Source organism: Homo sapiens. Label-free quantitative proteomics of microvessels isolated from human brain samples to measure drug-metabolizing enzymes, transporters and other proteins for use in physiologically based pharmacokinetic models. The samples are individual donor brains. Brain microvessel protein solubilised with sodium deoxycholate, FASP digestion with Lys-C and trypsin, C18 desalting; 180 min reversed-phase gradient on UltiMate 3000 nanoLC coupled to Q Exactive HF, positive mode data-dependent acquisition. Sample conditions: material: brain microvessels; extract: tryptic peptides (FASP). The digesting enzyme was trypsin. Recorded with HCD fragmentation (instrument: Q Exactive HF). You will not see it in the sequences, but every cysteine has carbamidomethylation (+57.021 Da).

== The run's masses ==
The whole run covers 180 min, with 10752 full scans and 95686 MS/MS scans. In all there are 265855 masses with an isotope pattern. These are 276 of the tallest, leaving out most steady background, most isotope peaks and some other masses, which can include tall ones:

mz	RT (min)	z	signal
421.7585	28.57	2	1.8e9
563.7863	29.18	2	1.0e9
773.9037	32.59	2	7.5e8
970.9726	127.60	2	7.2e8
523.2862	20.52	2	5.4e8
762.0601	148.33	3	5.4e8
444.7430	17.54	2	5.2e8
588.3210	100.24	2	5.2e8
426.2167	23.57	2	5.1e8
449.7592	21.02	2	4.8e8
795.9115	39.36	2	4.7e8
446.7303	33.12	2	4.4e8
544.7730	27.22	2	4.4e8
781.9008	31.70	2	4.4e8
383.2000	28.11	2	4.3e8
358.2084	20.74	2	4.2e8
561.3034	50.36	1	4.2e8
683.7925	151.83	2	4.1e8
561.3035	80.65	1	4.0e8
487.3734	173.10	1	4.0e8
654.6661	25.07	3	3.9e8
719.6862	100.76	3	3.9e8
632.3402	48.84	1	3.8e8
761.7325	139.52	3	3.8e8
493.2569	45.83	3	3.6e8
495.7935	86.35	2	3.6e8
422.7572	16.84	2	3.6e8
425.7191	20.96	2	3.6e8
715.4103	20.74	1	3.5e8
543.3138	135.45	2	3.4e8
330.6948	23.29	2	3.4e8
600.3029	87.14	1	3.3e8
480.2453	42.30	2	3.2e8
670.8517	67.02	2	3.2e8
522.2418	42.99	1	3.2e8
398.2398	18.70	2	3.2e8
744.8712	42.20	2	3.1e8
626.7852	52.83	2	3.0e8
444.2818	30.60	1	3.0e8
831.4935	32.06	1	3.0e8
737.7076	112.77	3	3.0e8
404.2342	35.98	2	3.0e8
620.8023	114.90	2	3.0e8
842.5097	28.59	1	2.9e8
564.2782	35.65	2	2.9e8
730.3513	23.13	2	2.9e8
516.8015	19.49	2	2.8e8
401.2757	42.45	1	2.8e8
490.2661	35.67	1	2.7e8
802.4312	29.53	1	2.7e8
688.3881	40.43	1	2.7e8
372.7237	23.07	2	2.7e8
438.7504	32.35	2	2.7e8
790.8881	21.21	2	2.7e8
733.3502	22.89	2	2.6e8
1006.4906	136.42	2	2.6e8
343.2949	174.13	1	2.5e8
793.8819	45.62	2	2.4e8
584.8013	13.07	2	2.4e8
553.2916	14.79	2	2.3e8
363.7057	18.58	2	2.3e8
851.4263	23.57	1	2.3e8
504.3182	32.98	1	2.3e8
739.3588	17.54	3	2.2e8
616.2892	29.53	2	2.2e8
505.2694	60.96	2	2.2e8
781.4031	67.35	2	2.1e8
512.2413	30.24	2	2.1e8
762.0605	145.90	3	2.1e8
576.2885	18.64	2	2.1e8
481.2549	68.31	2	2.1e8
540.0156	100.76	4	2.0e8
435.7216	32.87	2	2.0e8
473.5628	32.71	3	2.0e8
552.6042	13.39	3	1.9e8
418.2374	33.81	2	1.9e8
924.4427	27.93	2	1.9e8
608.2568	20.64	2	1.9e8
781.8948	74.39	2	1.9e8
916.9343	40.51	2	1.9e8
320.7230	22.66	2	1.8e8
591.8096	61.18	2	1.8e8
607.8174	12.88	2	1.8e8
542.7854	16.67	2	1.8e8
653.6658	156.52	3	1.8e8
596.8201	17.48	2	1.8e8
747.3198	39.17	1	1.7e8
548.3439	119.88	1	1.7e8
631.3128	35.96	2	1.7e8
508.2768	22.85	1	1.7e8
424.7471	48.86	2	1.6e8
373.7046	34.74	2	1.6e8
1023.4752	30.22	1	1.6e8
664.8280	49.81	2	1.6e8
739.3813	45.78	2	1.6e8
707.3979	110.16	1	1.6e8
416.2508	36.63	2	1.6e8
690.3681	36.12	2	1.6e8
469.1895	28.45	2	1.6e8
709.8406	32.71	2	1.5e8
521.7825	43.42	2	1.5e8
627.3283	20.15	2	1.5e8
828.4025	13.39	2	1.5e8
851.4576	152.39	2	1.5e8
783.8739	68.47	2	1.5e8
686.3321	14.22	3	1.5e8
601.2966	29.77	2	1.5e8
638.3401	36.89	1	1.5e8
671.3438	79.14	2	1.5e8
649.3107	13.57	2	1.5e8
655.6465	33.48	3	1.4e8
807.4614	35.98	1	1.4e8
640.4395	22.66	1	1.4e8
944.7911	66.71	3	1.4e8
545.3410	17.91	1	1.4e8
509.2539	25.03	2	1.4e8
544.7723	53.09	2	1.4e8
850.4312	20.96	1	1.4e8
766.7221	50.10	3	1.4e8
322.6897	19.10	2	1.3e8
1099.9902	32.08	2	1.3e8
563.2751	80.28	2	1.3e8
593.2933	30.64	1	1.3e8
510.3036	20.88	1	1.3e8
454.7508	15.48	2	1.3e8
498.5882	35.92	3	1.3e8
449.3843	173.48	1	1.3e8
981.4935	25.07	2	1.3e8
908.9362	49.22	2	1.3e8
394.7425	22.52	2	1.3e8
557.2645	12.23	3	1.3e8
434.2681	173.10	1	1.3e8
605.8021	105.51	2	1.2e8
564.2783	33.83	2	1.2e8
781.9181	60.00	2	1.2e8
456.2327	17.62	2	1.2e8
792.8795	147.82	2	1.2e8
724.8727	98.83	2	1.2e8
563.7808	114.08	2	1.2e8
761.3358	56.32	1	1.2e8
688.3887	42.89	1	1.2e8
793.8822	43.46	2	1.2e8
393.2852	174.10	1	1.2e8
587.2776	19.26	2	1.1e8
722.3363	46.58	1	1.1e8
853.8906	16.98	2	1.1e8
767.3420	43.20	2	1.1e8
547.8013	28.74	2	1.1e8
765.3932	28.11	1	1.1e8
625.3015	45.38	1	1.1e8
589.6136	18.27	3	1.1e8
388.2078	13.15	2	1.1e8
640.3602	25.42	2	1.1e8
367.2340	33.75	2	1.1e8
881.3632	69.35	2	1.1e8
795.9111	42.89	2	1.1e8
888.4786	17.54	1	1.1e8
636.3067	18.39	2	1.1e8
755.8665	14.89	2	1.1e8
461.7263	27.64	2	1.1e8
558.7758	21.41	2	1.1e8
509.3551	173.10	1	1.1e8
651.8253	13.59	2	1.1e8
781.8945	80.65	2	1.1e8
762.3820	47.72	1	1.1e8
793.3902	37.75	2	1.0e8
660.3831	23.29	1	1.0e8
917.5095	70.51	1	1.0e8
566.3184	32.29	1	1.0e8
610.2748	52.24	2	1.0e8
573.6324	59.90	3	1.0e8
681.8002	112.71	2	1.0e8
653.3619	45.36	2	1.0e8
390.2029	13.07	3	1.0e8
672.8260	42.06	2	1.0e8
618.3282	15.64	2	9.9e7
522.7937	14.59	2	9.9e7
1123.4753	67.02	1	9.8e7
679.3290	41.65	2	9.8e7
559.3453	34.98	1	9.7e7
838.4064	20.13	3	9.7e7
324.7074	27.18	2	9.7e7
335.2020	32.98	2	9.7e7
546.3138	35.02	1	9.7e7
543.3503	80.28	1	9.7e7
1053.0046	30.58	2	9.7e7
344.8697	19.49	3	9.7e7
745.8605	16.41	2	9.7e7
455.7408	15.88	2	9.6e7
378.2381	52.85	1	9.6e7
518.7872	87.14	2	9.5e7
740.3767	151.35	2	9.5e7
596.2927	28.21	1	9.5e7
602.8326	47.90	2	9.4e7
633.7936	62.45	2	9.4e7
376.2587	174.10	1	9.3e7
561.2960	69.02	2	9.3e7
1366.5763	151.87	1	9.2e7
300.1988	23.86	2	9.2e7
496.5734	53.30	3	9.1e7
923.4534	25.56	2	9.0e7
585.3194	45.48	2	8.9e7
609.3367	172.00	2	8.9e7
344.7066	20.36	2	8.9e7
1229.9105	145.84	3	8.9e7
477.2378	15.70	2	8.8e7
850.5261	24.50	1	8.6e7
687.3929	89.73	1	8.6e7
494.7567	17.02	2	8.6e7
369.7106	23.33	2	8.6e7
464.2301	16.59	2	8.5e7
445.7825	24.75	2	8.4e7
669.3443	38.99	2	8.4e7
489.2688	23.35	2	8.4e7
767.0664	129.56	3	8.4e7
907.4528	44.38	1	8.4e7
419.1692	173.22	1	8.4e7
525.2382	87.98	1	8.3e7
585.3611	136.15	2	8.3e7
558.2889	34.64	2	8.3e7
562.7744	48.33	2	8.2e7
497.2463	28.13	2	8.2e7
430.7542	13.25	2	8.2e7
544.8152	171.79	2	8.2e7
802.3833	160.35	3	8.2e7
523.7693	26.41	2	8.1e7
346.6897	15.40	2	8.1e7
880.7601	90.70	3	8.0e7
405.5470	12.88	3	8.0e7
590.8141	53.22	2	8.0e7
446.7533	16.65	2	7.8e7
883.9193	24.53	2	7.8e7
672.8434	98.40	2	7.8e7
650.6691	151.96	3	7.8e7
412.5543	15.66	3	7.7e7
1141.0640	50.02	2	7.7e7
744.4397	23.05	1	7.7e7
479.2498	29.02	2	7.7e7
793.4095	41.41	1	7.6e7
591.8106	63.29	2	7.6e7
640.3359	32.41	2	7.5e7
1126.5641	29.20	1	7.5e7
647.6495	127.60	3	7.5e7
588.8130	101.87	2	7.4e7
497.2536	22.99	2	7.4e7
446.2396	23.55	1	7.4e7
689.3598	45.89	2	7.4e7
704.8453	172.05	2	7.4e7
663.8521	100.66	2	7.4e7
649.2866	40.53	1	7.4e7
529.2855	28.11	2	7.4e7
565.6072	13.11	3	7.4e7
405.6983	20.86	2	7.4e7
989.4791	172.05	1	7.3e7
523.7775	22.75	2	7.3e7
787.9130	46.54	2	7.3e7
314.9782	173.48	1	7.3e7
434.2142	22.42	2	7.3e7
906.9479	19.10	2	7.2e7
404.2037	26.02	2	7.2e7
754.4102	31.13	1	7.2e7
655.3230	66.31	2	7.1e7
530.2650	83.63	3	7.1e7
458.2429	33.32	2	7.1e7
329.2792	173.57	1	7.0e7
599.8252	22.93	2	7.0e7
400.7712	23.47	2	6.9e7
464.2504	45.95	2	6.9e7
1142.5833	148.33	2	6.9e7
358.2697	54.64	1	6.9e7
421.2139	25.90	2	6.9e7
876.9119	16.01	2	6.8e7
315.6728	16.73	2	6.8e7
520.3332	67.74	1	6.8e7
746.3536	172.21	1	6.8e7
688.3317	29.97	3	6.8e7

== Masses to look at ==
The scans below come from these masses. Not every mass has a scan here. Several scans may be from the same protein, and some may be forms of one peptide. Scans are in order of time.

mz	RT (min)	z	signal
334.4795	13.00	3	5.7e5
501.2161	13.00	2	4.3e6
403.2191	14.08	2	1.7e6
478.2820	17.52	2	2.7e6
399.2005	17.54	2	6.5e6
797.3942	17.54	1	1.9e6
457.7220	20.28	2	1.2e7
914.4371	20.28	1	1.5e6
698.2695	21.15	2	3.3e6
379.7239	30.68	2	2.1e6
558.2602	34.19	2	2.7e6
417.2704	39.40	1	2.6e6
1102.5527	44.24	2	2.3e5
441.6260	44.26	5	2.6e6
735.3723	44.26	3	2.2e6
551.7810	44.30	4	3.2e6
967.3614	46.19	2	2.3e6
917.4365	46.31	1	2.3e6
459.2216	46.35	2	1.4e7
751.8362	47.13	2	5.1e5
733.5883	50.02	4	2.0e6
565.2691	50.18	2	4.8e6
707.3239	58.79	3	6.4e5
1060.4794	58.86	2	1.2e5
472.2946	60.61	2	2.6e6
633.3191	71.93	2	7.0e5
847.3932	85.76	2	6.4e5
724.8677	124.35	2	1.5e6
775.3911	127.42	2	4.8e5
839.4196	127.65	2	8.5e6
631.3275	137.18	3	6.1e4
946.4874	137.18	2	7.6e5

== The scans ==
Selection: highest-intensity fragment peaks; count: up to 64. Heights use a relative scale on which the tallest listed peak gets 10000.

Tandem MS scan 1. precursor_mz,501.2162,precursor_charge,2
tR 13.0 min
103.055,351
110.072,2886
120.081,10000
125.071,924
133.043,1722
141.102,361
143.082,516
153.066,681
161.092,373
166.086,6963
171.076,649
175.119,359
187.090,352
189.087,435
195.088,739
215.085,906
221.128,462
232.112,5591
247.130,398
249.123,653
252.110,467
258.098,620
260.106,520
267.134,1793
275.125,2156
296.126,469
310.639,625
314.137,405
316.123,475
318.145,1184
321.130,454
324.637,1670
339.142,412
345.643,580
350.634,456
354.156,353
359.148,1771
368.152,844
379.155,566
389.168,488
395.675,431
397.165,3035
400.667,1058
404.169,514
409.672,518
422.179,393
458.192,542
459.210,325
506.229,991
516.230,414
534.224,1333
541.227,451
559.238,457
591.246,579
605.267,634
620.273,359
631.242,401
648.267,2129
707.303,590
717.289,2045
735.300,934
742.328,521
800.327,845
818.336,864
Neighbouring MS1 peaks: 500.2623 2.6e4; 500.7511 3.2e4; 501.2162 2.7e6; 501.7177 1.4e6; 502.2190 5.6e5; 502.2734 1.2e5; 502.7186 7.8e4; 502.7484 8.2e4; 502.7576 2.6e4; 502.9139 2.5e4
Peak assignments: {"y1": 166.086, "y2": 267.134, "y6": 605.267, "y7": 742.328, "b2": 260.106, "b3": 397.165, "b4": 534.224, "b5": 591.246, "b5 2+": 296.126, "b6": 648.267, "b6 2+": 324.637, "b7": 735.300, "b7 2+": 368.152, "y2-H2O": 249.123, "b3-H2O": 379.155, "b7-H2O": 717.289, "b7-H2O 2+": 359.148, "b8-H2O": 818.336, "b8-H2O 2+": 409.672, "a1": 133.043, "a2": 232.112, "a4": 506.229, "a6": 620.273, "a7": 707.303, "internal-ST-CO": 161.092, "internal-ST-H2O": 171.076, "internal-ST": 189.087, "internal-HG": 195.088, "internal-HH-CO": 247.130, "internal-HGG": 252.110, "internal-HH": 275.125, "internal-HGGS": 339.142, "internal-HHGG": 389.168, "immonium H": 110.072, "immonium F": 120.081}
Call: CVHHGGSTF
Estimated confidence: firm, 99%
Runners-up: nothing close

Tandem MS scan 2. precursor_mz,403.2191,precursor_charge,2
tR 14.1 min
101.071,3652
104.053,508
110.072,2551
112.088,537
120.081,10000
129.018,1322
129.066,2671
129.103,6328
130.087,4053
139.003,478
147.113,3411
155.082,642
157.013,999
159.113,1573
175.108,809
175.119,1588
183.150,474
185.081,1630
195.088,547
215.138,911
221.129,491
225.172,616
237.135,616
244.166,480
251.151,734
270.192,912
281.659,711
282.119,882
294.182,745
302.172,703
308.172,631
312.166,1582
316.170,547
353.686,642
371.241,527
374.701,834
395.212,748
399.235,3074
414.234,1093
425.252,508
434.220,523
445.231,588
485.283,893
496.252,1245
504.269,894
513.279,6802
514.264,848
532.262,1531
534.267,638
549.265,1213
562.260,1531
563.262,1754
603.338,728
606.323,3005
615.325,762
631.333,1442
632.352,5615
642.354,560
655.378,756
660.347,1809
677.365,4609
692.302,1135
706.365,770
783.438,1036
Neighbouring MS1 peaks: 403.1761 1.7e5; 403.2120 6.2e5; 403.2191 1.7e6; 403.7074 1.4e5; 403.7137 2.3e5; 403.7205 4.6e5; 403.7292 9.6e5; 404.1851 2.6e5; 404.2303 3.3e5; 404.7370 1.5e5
Peak assignments: {"y2": 175.108, "y3": 312.166, "y4": 425.252, "y5 2+": 281.659, "y7": 706.365, "y7 2+": 353.686, "b6": 631.333, "b6 2+": 316.170, "a2": 159.113, "a6": 603.338, "immonium H": 110.072}
Call: VSGHLHVG
Estimated confidence: fair, 75%
Runners-up: other (speculative, 25%)

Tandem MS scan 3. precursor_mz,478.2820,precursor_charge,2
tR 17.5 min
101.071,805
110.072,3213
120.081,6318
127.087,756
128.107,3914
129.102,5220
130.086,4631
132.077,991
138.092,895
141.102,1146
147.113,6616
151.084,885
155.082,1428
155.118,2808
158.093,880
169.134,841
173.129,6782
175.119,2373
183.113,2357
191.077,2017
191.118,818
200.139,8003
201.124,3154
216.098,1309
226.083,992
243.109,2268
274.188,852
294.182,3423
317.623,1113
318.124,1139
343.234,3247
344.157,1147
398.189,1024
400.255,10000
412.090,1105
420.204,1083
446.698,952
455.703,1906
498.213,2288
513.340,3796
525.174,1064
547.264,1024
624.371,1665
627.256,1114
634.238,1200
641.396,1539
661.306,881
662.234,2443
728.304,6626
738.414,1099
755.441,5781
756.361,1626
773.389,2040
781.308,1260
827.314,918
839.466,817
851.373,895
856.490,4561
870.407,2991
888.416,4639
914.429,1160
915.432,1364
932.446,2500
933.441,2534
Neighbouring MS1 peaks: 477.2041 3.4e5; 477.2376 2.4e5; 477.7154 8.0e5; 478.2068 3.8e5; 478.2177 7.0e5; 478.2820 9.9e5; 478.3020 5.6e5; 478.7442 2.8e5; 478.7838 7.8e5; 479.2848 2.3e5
Peak assignments: {"y1": 147.113, "y3": 343.234, "y4": 400.255, "y5": 513.340, "y6": 641.396, "y7": 755.441, "y8": 856.490, "b2": 201.124, "y1-H2O": 129.102, "y1-NH3": 130.086, "y6-NH3": 624.371, "y7-NH3": 738.414, "y8-NH3": 839.466, "b2-H2O": 183.113, "a2": 173.129, "internal-TNQ": 344.157, "immonium Q": 101.071}
Call: VTNQIGPVK
Estimated confidence: firm, 99%
Runners-up: nothing close

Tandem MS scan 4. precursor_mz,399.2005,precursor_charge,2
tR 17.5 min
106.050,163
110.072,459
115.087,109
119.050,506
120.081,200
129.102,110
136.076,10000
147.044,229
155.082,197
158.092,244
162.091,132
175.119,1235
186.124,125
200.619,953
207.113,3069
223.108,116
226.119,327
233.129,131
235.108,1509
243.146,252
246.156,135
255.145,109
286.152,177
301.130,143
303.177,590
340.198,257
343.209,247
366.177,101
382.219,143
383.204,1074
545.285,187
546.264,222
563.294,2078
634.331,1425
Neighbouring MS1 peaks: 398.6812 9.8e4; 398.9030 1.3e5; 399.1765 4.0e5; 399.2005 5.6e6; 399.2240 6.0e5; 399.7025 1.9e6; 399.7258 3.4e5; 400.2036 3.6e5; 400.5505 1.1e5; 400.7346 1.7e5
Peak assignments: {"y1": 175.119, "y2": 246.156, "y3": 303.177, "y4 2+": 200.619, "y5": 563.294, "y6": 634.331, "b2": 235.108, "y1-NH3": 158.092, "y3-NH3": 286.152, "y4-H2O": 382.219, "y4-NH3": 383.204, "y5-NH3": 546.264, "a2": 207.113, "internal-PG": 155.082, "internal-PGA": 226.119, "immonium Y": 136.076}
Call: YAYPGAR
Estimated confidence: firm, 99%
Runners-up: nothing close

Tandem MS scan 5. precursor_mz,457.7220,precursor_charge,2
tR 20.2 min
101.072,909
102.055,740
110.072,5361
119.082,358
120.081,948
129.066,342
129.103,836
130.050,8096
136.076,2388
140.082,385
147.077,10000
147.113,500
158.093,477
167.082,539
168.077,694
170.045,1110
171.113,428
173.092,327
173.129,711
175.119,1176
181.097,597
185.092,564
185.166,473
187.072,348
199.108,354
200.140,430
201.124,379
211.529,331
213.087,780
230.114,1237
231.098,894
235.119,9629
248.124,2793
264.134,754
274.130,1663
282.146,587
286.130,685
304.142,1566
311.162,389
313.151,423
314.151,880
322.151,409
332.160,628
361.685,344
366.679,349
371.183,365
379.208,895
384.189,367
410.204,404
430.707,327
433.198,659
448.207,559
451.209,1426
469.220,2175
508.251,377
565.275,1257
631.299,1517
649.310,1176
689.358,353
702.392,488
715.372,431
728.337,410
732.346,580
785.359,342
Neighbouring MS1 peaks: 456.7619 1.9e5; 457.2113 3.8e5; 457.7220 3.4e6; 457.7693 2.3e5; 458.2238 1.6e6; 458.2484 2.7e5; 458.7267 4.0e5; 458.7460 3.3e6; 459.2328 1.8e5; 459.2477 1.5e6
Peak assignments: {"y1": 147.077, "y2": 248.124, "b2": 235.119, "b3": 322.151, "b4": 469.220, "y1-H2O": 129.066, "y1-NH3": 130.050, "y2-H2O": 230.114, "y2-NH3": 231.098, "b3-H2O": 304.142, "b4-H2O": 451.209, "b6-H2O": 649.310, "internal-PS-H2O": 167.082, "internal-PT-CO": 171.113, "internal-PT-H2O": 181.097, "internal-PS": 185.092, "internal-PT": 199.108, "internal-PSF-H2O": 314.151, "internal-PSF": 332.160, "immonium Q": 101.072, "immonium H": 110.072, "immonium F": 120.081}
Call: HPSFPTTQ
Estimated confidence: firm, 98%
Runners-up: nothing close

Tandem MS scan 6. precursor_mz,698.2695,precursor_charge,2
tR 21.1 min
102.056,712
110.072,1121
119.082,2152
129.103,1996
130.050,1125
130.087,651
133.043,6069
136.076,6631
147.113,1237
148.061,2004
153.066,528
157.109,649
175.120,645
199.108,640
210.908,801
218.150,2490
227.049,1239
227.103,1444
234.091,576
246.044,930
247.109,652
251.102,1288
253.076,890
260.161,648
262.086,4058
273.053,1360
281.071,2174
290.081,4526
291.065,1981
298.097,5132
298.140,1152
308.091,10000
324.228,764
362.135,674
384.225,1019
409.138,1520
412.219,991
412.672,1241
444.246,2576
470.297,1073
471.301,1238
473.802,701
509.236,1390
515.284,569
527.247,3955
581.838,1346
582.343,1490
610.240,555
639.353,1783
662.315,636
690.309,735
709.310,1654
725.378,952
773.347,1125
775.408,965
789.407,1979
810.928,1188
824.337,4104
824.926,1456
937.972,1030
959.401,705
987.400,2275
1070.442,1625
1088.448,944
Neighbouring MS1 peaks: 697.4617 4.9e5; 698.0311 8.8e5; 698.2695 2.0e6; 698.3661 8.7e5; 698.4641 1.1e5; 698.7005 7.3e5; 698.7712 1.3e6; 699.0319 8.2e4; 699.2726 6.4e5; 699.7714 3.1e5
Peak assignments: {"y1": 148.061, "y2": 308.091, "y3": 409.138, "b2": 298.097, "b6": 610.240, "b7": 709.310, "b8": 824.337, "b8 2+": 412.672, "b9": 987.400, "b10": 1088.448, "y1-H2O": 130.050, "y2-H2O": 290.081, "b10-H2O": 1070.442, "a1": 133.043, "a9": 959.401, "internal-TC-CO": 234.091, "internal-TC": 262.086, "internal-PGTGV": 412.219, "internal-PGTGVD": 527.247, "immonium E": 102.056, "immonium H": 110.072, "immonium Y": 136.076}
Call: CHPGTGVDYTCE
Estimated confidence: firm, 99%
Runners-up: nothing close

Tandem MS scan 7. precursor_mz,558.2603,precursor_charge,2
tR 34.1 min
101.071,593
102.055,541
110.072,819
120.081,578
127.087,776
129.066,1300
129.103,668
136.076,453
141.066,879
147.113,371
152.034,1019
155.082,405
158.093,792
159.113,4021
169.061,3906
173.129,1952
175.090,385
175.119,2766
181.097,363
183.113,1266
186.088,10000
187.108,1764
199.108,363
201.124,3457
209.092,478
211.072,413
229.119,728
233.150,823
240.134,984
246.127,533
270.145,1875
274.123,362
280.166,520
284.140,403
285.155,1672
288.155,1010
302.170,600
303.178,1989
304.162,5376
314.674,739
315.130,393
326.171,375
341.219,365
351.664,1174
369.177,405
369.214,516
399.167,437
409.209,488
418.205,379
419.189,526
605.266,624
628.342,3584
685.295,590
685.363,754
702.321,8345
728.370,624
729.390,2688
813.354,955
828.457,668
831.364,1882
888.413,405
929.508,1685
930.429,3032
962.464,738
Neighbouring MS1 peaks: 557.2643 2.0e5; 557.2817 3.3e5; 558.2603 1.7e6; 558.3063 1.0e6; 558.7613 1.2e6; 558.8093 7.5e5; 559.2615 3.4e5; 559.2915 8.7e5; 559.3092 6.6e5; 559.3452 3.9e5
Peak assignments: {"y1": 175.119, "y2": 304.162, "y3": 419.189, "y4": 605.266, "y5": 702.321, "y5 2+": 351.664, "y6": 831.364, "y7": 930.429, "b2": 186.088, "b3": 285.155, "y5-NH3": 685.295, "y6-H2O": 813.354, "b2-NH3": 169.061, "a2": 158.093, "internal-VE-CO": 201.124, "internal-VE": 229.119, "internal-PW": 284.140, "internal-VEP": 326.171, "internal-PWD": 399.167, "immonium Q": 101.071, "immonium E": 102.055}
Call: GQVEPWDER
Estimated confidence: firm, 99%
Runners-up: nothing close

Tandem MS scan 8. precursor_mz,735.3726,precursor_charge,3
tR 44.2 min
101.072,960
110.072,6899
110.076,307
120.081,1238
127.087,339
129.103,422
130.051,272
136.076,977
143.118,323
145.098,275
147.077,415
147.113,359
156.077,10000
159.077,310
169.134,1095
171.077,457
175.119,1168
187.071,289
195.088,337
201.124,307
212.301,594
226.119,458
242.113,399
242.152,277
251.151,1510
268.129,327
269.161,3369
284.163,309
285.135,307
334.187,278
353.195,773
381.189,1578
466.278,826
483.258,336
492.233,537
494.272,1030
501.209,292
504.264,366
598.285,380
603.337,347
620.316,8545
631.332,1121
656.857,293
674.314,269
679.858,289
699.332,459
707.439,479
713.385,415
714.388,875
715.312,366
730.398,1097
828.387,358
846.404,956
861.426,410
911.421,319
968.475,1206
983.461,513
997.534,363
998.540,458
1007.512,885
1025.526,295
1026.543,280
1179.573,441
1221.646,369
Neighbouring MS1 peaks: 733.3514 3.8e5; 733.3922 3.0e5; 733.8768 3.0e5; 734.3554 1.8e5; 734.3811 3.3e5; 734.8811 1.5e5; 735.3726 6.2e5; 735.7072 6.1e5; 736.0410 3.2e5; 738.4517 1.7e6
Peak assignments: {"y1": 156.077, "y2": 269.161, "y4": 483.258, "y5": 598.285, "y6": 699.332, "y7": 846.404, "y8": 983.461, "y8 2+": 492.233, "y10": 1179.573, "b4": 381.189, "b5": 494.272, "b6": 631.332, "b7": 730.398, "b10": 1025.526, "b12": 1221.646, "b13 2+": 679.858, "b16 2+": 861.426, "b18 2+": 968.475, "y2-H2O": 251.151, "y7-H2O": 828.387, "b3-H2O": 226.119, "b10-H2O": 1007.512, "b10-H2O 2+": 504.264, "a4": 353.195, "a5": 466.278, "a6": 603.337, "a10": 997.534, "internal-GH": 195.088, "internal-HF": 285.135, "internal-PVH": 334.187, "internal-HFTD": 501.209, "immonium H": 110.072, "immonium F": 120.081}
Call: VSGHLHVGHTPVHFTDVDLH
Estimated confidence: firm, 99%
Runners-up: nothing close

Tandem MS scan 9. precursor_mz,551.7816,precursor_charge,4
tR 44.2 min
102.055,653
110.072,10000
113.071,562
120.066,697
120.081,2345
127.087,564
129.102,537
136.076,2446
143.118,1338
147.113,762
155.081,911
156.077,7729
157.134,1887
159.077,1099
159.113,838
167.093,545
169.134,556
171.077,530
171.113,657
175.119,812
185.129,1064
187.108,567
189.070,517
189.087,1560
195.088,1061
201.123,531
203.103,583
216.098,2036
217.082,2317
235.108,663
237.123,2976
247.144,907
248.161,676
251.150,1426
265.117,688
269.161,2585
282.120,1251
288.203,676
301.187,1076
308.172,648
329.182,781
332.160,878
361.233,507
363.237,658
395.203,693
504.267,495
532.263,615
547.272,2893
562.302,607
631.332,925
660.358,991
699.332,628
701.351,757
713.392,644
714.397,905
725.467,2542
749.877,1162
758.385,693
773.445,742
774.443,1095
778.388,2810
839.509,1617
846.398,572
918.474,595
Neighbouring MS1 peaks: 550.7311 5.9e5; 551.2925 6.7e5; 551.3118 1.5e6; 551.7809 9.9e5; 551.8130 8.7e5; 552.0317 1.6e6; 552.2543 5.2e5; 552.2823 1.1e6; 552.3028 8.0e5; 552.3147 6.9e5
Same neutral mass as scan 8, in a different charge state and at about the same time. Recurring here: scan 8's b6, y1, y2, y6 and y7.
Peak assignments: {"y1": 156.077, "y2": 269.161, "y6": 699.332, "y7": 846.398, "b2": 187.108, "b6": 631.332, "y2-H2O": 251.150, "y14-H2O 2+": 778.388, "b10-H2O 2+": 504.267, "a2": 159.113, "internal-SGH": 282.120, "internal-GHL": 308.172, "internal-SGHL": 395.203, "immonium H": 110.072, "immonium F": 120.081}
Call: VSGHLHVGHTPVHFTDVDLH
Estimated confidence: good, 85%
Runners-up: other (speculative, 15%)

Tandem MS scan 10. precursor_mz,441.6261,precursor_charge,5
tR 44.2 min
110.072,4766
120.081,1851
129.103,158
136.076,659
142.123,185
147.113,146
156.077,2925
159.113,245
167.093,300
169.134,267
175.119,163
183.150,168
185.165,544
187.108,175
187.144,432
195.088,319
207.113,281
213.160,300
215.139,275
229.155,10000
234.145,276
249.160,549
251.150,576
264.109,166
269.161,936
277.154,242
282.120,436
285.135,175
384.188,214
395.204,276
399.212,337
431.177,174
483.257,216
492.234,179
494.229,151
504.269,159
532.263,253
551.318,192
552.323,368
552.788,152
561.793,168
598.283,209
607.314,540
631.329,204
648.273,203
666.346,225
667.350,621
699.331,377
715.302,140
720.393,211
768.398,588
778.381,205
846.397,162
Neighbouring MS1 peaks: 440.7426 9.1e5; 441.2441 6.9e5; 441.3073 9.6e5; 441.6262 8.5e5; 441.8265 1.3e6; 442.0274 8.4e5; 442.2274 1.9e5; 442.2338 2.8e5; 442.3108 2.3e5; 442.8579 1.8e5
Same neutral mass as scan 8, at another charge and at about the same time. The peaks in common include scan 8's b6, y1, y2, y4, y5, y6, y7 and y8 2+.
Peak assignments: {"y1": 156.077, "y2": 269.161, "y3": 384.188, "y4": 483.257, "y5": 598.283, "y6": 699.331, "y7": 846.397, "y8 2+": 492.234, "b2": 187.108, "b6": 631.329, "b11 2+": 561.793, "y2-H2O": 251.150, "y14-H2O 2+": 778.381, "b11-H2O 2+": 552.788, "a2": 159.113, "internal-SGH-H2O": 264.109, "internal-SGH": 282.120, "internal-SGHL": 395.204, "internal-TDVD": 431.177, "immonium H": 110.072, "immonium F": 120.081}
Call: VSGHLHVGHTPVHFTDVDLH
Estimated confidence: firm, 99%
Runners-up: nothing close

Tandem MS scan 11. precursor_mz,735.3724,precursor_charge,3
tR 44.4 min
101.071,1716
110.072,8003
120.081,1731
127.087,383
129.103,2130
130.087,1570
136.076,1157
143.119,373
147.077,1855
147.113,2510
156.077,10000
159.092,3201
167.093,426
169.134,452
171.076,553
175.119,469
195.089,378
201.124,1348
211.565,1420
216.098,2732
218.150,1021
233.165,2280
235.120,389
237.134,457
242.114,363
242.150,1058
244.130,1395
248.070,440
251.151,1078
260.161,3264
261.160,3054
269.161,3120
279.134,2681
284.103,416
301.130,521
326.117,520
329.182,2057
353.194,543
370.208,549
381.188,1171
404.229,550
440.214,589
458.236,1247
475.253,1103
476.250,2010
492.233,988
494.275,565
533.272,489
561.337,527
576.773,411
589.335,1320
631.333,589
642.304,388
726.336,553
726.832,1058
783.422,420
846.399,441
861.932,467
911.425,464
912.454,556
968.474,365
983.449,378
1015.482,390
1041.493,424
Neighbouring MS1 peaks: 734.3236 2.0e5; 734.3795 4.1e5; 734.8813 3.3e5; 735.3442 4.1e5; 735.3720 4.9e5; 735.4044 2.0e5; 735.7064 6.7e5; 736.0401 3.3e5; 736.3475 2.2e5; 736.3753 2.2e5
The same precursor as scan 8 and at about the same time. Shared peaks include that scan's b5, b6, b18 2+, y1, y2, y7, y8 and y8 2+.
Peak assignments: {"y1": 156.077, "y2": 269.161, "y7": 846.399, "y8": 983.449, "y8 2+": 492.233, "y16 2+": 912.454, "b3": 244.130, "b4": 381.188, "b5": 494.275, "b6": 631.333, "b18 2+": 968.474, "y2-H2O": 251.151, "a4": 353.194, "immonium H": 110.072, "immonium F": 120.081}
Call: VSGHLHVGHTPVHFTDVDLH
Estimated confidence: good, 90%
Runners-up: nothing close

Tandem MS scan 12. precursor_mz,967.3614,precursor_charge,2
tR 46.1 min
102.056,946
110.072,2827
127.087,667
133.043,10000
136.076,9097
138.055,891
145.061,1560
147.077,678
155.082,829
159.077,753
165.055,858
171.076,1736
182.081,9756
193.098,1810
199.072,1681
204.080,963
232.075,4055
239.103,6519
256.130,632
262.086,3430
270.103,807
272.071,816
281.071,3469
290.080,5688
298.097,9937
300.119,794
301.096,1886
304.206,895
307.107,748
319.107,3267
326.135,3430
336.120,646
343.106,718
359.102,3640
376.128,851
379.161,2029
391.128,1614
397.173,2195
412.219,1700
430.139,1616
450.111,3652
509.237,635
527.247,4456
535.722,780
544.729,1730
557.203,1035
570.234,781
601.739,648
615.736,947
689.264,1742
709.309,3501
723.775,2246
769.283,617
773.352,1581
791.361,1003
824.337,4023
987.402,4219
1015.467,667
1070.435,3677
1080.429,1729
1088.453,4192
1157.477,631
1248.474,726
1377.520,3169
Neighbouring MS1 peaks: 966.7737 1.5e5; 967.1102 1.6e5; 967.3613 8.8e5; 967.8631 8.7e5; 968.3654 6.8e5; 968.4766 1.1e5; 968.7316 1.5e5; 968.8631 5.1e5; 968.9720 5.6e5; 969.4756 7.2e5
Against scan 6, this peptide measures about 538.18 Da heavier. Recurring here: that scan's b2, b7, b8, b9 and b10.
Peak assignments: {"y1": 182.081, "y2": 239.103, "y3": 326.135, "y4": 397.173, "y5": 557.203, "b2": 298.097, "b7": 709.309, "b8": 824.337, "b9": 987.402, "b10": 1088.453, "b10 2+": 544.729, "b11": 1248.474, "b12": 1377.520, "b12 2+": 689.264, "b13 2+": 769.283, "y4-H2O": 379.161, "b10-H2O": 1070.435, "b10-H2O 2+": 535.722, "b11-H2O 2+": 615.736, "a1": 133.043, "a2": 270.103, "internal-PG-CO": 127.087, "internal-SG": 145.061, "internal-PG": 155.082, "internal-GT": 159.077, "internal-CA-CO": 204.080, "internal-CA": 232.075, "internal-PGT": 256.130, "internal-TC": 262.086, "internal-CE-H2O": 272.071, "internal-CE": 290.080, "internal-CAS-H2O": 301.096, "internal-CAS": 319.107, "internal-CASG": 376.128, "internal-TCE": 391.128, "internal-PGTGV": 412.219, "internal-CEC": 450.111, "internal-PGTGVD": 527.247, "immonium E": 102.056, "immonium H": 110.072, "immonium Y": 136.076}
Call: CHPGTGVDYTCECASGY
Estimated confidence: firm, 99%
Runners-up: nothing close

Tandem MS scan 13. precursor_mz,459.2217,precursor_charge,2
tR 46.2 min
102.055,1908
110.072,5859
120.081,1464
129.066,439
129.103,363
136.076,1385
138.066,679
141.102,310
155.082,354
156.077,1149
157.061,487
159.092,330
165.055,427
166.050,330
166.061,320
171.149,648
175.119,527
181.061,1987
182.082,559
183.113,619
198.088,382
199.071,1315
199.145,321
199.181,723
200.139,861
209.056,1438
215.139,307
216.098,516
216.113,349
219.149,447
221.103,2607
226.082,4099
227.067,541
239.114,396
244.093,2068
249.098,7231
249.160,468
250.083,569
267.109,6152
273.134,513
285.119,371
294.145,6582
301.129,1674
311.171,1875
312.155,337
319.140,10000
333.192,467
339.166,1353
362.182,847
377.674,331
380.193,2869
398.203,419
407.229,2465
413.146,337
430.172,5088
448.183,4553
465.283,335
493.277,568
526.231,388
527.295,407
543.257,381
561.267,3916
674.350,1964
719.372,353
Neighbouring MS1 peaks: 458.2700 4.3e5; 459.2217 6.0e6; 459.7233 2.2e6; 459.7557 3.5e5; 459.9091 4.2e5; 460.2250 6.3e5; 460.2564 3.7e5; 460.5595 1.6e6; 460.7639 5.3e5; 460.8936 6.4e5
Peak assignments: {"y1": 182.082, "y2": 319.140, "y3": 448.183, "y4": 561.267, "y5": 674.350, "b2": 244.093, "y2-H2O": 301.129, "y3-H2O": 430.172, "y4-H2O": 543.257, "b2-H2O": 226.082, "b2-NH3": 227.067, "b3-H2O": 339.166, "a1": 102.055, "a2": 216.098, "internal-EH-CO": 239.114, "internal-EH-H2O": 249.098, "internal-EH": 267.109, "internal-LEH-H2O": 362.182, "internal-LEH": 380.193, "internal-LLEH": 493.277, "immonium H": 110.072, "immonium Y": 136.076}
Call: ENLLEHY
Estimated confidence: firm, 99%
Runners-up: nothing close

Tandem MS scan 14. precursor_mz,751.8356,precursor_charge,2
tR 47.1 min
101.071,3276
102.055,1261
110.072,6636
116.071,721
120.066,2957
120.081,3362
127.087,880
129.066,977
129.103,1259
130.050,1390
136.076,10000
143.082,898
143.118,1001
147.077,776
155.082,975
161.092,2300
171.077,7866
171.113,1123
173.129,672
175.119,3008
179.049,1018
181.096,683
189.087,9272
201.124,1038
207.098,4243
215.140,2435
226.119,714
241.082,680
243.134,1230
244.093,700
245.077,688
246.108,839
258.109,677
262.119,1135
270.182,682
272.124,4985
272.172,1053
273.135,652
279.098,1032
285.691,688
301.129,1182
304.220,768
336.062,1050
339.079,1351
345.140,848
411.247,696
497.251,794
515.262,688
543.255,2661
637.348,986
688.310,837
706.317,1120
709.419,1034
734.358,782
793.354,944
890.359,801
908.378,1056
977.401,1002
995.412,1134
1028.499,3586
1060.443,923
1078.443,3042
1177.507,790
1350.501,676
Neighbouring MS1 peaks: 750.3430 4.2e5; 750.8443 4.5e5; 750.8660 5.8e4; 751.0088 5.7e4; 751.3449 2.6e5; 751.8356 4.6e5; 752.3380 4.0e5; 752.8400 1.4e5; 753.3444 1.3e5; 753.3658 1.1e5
Peak assignments: {"y1": 120.066, "y2": 207.098, "b2": 243.134, "b4": 543.255, "b5": 706.317, "b6": 793.354, "b7": 908.378, "b8": 995.412, "y2-H2O": 189.087, "b5-H2O": 688.310, "b7-H2O": 890.359, "b8-H2O": 977.401, "b9-H2O": 1078.443, "b10-H2O": 1177.507, "a1": 102.055, "a2": 215.140, "a4": 515.262, "internal-TV-CO": 173.129, "internal-TV": 201.124, "internal-YH-CO": 273.135, "internal-YH": 301.129, "immonium H": 110.072, "immonium Y": 136.076}
Call: ELYHYSDSTVTST
Estimated confidence: firm, 99%
Runners-up: nothing close

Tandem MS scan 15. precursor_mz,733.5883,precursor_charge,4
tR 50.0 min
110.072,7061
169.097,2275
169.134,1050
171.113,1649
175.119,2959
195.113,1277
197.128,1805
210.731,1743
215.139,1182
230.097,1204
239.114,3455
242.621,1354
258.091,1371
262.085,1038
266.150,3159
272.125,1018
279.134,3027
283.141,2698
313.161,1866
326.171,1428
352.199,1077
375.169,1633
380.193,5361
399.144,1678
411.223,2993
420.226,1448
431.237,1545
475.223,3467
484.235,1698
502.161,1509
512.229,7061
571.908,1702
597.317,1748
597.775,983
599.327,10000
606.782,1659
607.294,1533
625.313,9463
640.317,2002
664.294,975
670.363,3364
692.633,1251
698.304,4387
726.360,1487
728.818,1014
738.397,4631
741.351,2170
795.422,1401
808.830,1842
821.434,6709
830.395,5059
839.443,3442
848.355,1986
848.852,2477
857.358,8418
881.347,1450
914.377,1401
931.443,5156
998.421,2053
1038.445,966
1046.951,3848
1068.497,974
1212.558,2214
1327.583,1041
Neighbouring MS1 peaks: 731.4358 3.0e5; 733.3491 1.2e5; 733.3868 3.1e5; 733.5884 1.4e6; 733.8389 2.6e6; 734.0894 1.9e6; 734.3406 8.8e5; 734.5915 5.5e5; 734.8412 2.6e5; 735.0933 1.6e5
Peak assignments: {"y1": 175.119, "y4": 431.237, "y6": 599.327, "y7": 670.363, "y8": 830.395, "y9": 931.443, "y10": 1068.497, "y12": 1212.558, "y12 2+": 606.782, "y13": 1327.583, "y13 2+": 664.294, "y14 2+": 728.818, "y15 2+": 808.830, "y16 2+": 857.358, "y16 3+": 571.908, "y17 2+": 914.377, "y19 2+": 998.421, "y20 2+": 1046.951, "y20 3+": 698.304, "b2": 239.114, "b3": 399.144, "b4": 512.229, "b5": 625.313, "b5 2+": 313.161, "b6": 738.397, "b7": 839.443, "b7 2+": 420.226, "y12-H2O 2+": 597.775, "y16-H2O 2+": 848.355, "y16-NH3 2+": 848.852, "y20-NH3 2+": 1038.445, "b7-H2O": 821.434, "b7-H2O 2+": 411.223, "a4": 484.235, "a5": 597.317, "internal-PA": 169.097, "internal-PP": 195.113, "internal-IT-H2O": 197.128, "internal-IT": 215.139, "internal-PC-CO": 230.097, "internal-PC": 258.091, "internal-TC": 262.085, "internal-PPA": 266.150, "internal-PAN": 283.141, "internal-TCI": 375.169, "internal-PPAN": 380.193, "internal-PCED": 502.161, "immonium H": 110.072}
Call: HTCILITPPANPCEDGSHTCAPAGQAR
Estimated confidence: firm, 99%
Runners-up: nothing close

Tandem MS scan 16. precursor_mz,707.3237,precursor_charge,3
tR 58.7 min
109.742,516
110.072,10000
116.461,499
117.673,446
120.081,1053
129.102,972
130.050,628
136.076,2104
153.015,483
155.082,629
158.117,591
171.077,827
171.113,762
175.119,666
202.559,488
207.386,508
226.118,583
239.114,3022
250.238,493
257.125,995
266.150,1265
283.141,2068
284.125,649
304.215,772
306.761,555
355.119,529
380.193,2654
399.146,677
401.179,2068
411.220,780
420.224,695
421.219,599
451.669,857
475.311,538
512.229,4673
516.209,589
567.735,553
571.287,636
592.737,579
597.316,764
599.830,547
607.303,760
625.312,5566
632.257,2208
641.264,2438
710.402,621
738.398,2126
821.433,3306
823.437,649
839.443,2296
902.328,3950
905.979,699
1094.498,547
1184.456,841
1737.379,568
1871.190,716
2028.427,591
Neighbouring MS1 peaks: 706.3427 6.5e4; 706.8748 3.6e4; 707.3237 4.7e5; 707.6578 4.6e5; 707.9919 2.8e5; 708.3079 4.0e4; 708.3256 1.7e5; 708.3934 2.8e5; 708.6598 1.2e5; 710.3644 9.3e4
Relative to scan 15, the neutral mass is about 811.37 Da lighter. Shared peaks include scan 15's b2, b3, b4, b5, b6, b7 and b7 2+. Moved by the same mass, divided by the ion's charge: scan 15's y10 to 257.125 (y2 here), y12 to 401.179 (y4 here), y13 to 516.209 (y5 here), y16 2+ to 451.669 (y8 2+ here), y19 2+ to 592.737 (y11 2+ here).
Peak assignments: {"y2": 257.125, "y4": 401.179, "y5": 516.209, "y8": 902.328, "y8 2+": 451.669, "y11": 1184.456, "y11 2+": 592.737, "y12 2+": 641.264, "b2": 239.114, "b3": 399.146, "b4": 512.229, "b5": 625.312, "b6": 738.398, "b7": 839.443, "b7 2+": 420.224, "y12-H2O 2+": 632.257, "b5-H2O": 607.303, "b7-H2O": 821.433, "b7-H2O 2+": 411.220, "a5": 597.316, "a6": 710.402, "internal-PPA": 266.150, "internal-PAN": 283.141, "internal-PPAN": 380.193, "immonium H": 110.072}
Call: HTCILITPPANPCEDGSHT
Estimated confidence: firm, 99%
Runners-up: nothing close

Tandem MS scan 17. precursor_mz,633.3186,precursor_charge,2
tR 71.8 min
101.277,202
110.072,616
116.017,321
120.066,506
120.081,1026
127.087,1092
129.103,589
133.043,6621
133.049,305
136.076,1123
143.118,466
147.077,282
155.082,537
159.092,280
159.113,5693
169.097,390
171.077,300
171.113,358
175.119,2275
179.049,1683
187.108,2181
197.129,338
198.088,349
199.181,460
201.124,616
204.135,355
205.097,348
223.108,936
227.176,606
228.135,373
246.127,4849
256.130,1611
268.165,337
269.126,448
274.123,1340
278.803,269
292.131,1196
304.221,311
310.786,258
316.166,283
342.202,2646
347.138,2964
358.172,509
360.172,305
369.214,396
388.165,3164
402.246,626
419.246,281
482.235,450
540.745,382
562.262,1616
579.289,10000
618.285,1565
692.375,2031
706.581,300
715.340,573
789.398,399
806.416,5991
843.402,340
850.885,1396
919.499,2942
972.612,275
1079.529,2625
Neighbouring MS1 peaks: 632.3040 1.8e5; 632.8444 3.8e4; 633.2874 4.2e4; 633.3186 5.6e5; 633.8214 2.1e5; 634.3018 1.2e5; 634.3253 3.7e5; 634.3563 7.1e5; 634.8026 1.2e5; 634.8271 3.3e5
Peak assignments: {"y1": 175.119, "y4": 482.235, "y5": 579.289, "y6": 692.375, "y7": 806.416, "y8": 919.499, "y9": 1079.529, "b2": 187.108, "b3": 347.138, "y5-NH3": 562.262, "b2-H2O": 169.097, "a2": 159.113, "internal-PG-CO": 127.087, "internal-PG": 155.082, "internal-IN": 228.135, "internal-CI-CO": 246.127, "internal-LPG": 268.165, "internal-CI": 274.123, "internal-CIN": 388.165, "immonium C(cam)": 133.043, "immonium Y": 136.076}
Call: SVCINLPGSYR
Estimated confidence: firm, 99%
Runners-up: nothing close

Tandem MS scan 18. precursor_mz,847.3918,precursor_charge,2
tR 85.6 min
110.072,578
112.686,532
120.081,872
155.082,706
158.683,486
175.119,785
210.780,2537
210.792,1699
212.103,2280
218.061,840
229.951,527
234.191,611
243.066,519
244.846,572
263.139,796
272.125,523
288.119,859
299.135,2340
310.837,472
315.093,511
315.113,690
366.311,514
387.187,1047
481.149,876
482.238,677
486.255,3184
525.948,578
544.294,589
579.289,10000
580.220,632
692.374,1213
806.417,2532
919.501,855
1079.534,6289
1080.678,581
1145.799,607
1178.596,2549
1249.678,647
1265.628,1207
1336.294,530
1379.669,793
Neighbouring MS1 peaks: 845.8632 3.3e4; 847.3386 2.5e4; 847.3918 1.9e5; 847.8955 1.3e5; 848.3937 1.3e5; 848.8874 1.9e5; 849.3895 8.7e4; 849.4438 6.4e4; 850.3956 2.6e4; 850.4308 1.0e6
Relative to scan 17, this peptide measures about 428.15 Da heavier. Recurring here: scan 17's y1, y4, y5, y6, y7, y8 and y9.
Peak assignments: {"y1": 175.119, "y4": 482.238, "y5": 579.289, "y6": 692.374, "y7": 806.417, "y8": 919.501, "y9": 1079.534, "y10": 1178.596, "y11": 1265.628, "y12": 1379.669, "b2": 218.061, "b3": 315.113, "internal-GP": 155.082, "internal-PN": 212.103, "internal-PNS": 299.135}
Call: CGPNSVCINLPGSYR
Estimated confidence: firm, 99%
Runners-up: nothing close

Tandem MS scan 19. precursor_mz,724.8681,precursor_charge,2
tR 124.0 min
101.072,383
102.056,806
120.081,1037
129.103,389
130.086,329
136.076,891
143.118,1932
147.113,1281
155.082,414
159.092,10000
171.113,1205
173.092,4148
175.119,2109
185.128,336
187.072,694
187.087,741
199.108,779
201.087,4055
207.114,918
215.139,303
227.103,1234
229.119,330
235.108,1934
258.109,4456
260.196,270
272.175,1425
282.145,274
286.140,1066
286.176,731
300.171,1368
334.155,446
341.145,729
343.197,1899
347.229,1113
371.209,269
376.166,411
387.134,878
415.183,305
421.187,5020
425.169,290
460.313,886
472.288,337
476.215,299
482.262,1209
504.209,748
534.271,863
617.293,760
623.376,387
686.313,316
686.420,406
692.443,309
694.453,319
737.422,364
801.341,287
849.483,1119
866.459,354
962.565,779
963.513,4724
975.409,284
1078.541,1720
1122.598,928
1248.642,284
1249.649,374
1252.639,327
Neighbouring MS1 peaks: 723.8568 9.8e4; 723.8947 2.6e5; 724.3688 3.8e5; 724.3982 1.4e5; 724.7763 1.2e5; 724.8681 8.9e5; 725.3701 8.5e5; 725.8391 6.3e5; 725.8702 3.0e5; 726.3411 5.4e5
Peak assignments: {"y1": 147.113, "y2": 260.196, "y3": 347.229, "y4": 460.313, "y5": 623.376, "y6": 737.422, "y7": 866.459, "y8": 963.513, "y8 2+": 482.262, "y9": 1078.541, "y11": 1248.642, "b2": 201.087, "b3": 258.109, "y1-H2O": 129.103, "y1-NH3": 130.086, "a2": 173.092, "internal-GLD": 286.140, "internal-PEN": 341.145, "internal-EGLD": 415.183, "internal-PENY": 504.209, "internal-PENYL": 617.293, "immonium E": 102.056, "immonium Y": 136.076, "y11 iso1": 1249.649}
Call: AEGLDPENYLSIK
Estimated confidence: firm, 99%
Runners-up: nothing close

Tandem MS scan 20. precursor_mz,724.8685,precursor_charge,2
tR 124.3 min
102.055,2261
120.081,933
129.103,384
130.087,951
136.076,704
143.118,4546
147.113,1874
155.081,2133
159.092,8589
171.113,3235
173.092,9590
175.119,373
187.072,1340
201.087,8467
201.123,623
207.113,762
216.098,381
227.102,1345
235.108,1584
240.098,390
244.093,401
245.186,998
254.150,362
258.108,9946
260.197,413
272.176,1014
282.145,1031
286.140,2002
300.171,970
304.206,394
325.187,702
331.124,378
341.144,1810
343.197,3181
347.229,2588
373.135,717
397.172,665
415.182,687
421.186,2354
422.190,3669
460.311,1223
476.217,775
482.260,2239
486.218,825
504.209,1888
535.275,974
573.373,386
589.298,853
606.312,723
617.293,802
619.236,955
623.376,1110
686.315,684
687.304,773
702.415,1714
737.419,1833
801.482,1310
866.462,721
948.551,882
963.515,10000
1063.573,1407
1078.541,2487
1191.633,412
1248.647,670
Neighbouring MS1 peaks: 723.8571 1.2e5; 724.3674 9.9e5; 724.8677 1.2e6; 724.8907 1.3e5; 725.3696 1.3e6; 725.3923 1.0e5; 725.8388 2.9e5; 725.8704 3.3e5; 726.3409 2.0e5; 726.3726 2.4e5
Same precursor as scan 19 and at about the same time. Shared peaks include scan 19's y4, y5, y6, y7, y8, y8 2+, y9 and y11.
Peak assignments: {"y1": 147.113, "y2": 260.197, "y3": 347.229, "y4": 460.311, "y5": 623.376, "y6": 737.419, "y7": 866.462, "y8": 963.515, "y8 2+": 482.260, "y9": 1078.541, "y10": 1191.633, "y11": 1248.647, "b2": 201.087, "b3": 258.108, "b5": 486.218, "y1-H2O": 129.103, "y1-NH3": 130.087, "b3-H2O": 240.098, "a2": 173.092, "internal-GL-CO": 143.118, "internal-GL": 171.113, "internal-EG": 187.072, "internal-LS": 201.123, "internal-EN-CO": 216.098, "internal-PE": 227.102, "internal-EN": 244.093, "internal-GLD": 286.140, "internal-PEN": 341.144, "internal-EGLD": 415.182, "internal-PENY": 504.209, "internal-PENYL": 617.293, "immonium E": 102.055, "immonium Y": 136.076}
Call: AEGLDPENYLSIK
Estimated confidence: firm, 99%
Runners-up: nothing close

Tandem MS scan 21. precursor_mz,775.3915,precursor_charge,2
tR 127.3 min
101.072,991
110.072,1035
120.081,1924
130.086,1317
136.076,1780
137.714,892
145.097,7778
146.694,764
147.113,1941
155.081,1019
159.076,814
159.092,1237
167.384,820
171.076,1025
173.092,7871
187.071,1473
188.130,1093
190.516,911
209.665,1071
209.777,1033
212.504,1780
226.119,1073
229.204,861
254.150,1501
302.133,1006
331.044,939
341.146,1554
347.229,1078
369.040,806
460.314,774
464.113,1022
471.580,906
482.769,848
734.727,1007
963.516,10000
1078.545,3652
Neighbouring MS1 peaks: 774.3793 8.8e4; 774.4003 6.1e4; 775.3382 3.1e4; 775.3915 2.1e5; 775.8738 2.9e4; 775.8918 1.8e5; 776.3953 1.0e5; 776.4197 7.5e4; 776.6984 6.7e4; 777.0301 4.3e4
Relative to scan 20, this peptide measures about 101.05 Da heavier. Recurring here: that scan's y1, y3, y4, y8 and y9. Moved by the same mass: that scan's b2 to 302.133 (b3 here).
Peak assignments: {"y1": 147.113, "y3": 347.229, "y4": 460.314, "y8": 963.516, "y9": 1078.545, "b2": 173.092, "b3": 302.133, "y1-NH3": 130.086, "b2-H2O": 155.081, "b4-H2O": 341.146, "a2": 145.097, "internal-EG-CO": 159.076, "internal-EG": 187.071, "immonium Y": 136.076}
Call: TAEGLDPENYLSIK
Estimated confidence: firm, 99%
Runners-up: nothing close

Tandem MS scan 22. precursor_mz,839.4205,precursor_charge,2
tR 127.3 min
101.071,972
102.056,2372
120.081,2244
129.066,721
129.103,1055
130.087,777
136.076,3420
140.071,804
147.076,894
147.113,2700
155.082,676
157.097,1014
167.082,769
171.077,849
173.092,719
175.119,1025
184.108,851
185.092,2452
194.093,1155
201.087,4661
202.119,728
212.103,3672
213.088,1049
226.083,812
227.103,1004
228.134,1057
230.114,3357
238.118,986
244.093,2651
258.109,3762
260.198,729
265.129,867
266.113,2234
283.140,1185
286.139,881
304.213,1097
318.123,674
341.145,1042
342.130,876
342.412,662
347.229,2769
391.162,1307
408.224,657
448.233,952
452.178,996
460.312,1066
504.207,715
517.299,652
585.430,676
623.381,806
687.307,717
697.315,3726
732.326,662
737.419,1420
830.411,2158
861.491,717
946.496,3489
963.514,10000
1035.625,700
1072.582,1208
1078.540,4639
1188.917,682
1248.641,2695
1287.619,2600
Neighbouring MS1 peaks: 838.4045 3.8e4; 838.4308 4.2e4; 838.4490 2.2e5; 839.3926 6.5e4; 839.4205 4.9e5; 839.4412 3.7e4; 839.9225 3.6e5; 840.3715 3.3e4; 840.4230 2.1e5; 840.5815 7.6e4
Relative to scan 21, the neutral mass is about 128.06 Da heavier. The peaks in common include that scan's y1, y3, y4, y8 and y9.
Peak assignments: {"y1": 147.113, "y2": 260.198, "y3": 347.229, "y4": 460.312, "y5": 623.381, "y6": 737.419, "y8": 963.514, "y9": 1078.540, "y11": 1248.641, "b2": 230.114, "y1-H2O": 129.103, "y1-NH3": 130.087, "y8-NH3": 946.496, "b2-H2O": 212.103, "b2-NH3": 213.088, "b3-H2O": 283.140, "b7-H2O": 697.315, "a1": 101.071, "a2": 202.119, "prec-H2O 2+": 830.411, "internal-TA-H2O": 155.082, "internal-TA": 173.092, "internal-AE": 201.087, "internal-EN-H2O": 226.083, "internal-PE": 227.103, "internal-EN": 244.093, "internal-AEG": 258.109, "internal-GLD": 286.139, "internal-PEN": 341.145, "internal-DPE": 342.130, "internal-PENY": 504.207, "immonium E": 102.056, "immonium Y": 136.076}
Call: QTAEGLDPENYLSIK
Estimated confidence: firm, 99%
Runners-up: nothing close

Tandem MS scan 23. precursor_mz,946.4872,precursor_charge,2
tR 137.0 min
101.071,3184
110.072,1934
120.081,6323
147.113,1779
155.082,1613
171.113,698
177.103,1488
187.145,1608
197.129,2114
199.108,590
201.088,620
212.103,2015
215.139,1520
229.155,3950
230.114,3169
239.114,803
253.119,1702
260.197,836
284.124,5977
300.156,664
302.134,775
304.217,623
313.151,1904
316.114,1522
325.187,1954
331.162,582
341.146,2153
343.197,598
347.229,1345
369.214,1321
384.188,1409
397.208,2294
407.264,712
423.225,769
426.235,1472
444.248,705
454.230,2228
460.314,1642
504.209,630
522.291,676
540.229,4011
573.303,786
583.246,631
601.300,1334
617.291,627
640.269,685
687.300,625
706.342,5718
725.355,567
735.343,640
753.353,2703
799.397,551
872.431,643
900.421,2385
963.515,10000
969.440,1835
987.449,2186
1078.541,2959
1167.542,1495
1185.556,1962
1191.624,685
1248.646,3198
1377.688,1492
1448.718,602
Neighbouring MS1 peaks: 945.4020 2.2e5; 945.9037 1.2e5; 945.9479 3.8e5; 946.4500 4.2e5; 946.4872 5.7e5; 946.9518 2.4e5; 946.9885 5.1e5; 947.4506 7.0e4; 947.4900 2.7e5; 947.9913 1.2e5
Against scan 22, this peptide measures about 214.13 Da heavier. The peaks in common include scan 22's y1, y2, y3, y4, y8, y9 and y11. Shifted by that mass: scan 22's b2 to 444.248 (b4 here).
Peak assignments: {"y1": 147.113, "y2": 260.197, "y3": 347.229, "y4": 460.314, "y8": 963.515, "y9": 1078.541, "y10": 1191.624, "y11": 1248.646, "y12": 1377.688, "y13": 1448.718, "b2": 215.139, "b3": 343.197, "b4": 444.248, "b2-H2O": 197.129, "b3-H2O": 325.187, "b4-H2O": 426.235, "a2": 187.145, "internal-TAE-H2O": 284.124, "internal-EGL": 300.156, "internal-TAE": 302.134, "internal-TQT-H2O": 313.151, "internal-TQT": 331.162, "internal-PEN": 341.146, "internal-PENY": 504.209, "internal-PENYL": 617.291, "immonium Q": 101.071}
Call: ITQTAEGLDPENYLSIK
Estimated confidence: firm, 99%
Runners-up: nothing close

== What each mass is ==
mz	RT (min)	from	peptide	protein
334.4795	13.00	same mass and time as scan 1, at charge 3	CVHHGGSTF	NID2
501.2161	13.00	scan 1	CVHHGGSTF	NID2
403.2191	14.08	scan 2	VSGHLHVG (uncertain)	NID2, if the peptide is right
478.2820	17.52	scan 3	VTNQIGPVK	NID2
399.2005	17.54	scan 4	YAYPGAR	NID2
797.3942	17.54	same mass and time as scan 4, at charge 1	YAYPGAR	NID2
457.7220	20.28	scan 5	HPSFPTTQ	NID2
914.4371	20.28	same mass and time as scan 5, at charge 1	HPSFPTTQ	NID2
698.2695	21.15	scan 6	CHPGTGVDYTCE	NID2
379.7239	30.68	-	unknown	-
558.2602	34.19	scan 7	GQVEPWDER	NID2
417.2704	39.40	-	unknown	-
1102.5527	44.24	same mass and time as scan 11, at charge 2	VSGHLHVGHTPVHFTDVDLH	NID2
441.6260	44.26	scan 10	VSGHLHVGHTPVHFTDVDLH	NID2
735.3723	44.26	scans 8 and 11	VSGHLHVGHTPVHFTDVDLH	NID2
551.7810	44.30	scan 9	VSGHLHVGHTPVHFTDVDLH	NID2
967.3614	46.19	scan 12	CHPGTGVDYTCECASGY	NID2
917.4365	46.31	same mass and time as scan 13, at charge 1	ENLLEHY	NID2
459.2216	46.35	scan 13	ENLLEHY	NID2
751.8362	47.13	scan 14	ELYHYSDSTVTST	NID2
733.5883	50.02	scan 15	HTCILITPPANPCEDGSHTCAPAGQAR	NID2
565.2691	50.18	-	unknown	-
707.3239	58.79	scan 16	HTCILITPPANPCEDGSHT	NID2
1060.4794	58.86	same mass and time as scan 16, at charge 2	HTCILITPPANPCEDGSHT	NID2
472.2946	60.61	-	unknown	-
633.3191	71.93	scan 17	SVCINLPGSYR	NID2
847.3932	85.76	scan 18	CGPNSVCINLPGSYR	NID2
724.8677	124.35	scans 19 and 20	AEGLDPENYLSIK	NID2
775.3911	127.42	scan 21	TAEGLDPENYLSIK	NID2
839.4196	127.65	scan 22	QTAEGLDPENYLSIK	NID2
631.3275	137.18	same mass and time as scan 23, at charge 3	ITQTAEGLDPENYLSIK	NID2
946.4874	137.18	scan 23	ITQTAEGLDPENYLSIK	NID2

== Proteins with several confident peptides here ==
- Scans 1, 3, 4, 5, 6, 7, 8, 9, 10, 11, 12, 13, 14, 15, 16, 17, 18, 19, 20, 21, 22 and 23: 18 peptides of Nidogen-2 (NID2, Q14112). These scans cover residues 381-389, 536-555, 629-645, 668-680, 715-722, 744-752, 776-792, 812-826, 840-875, 951-957 and 1024-1030 of its 1375 residues. Scan 2 may belong here too.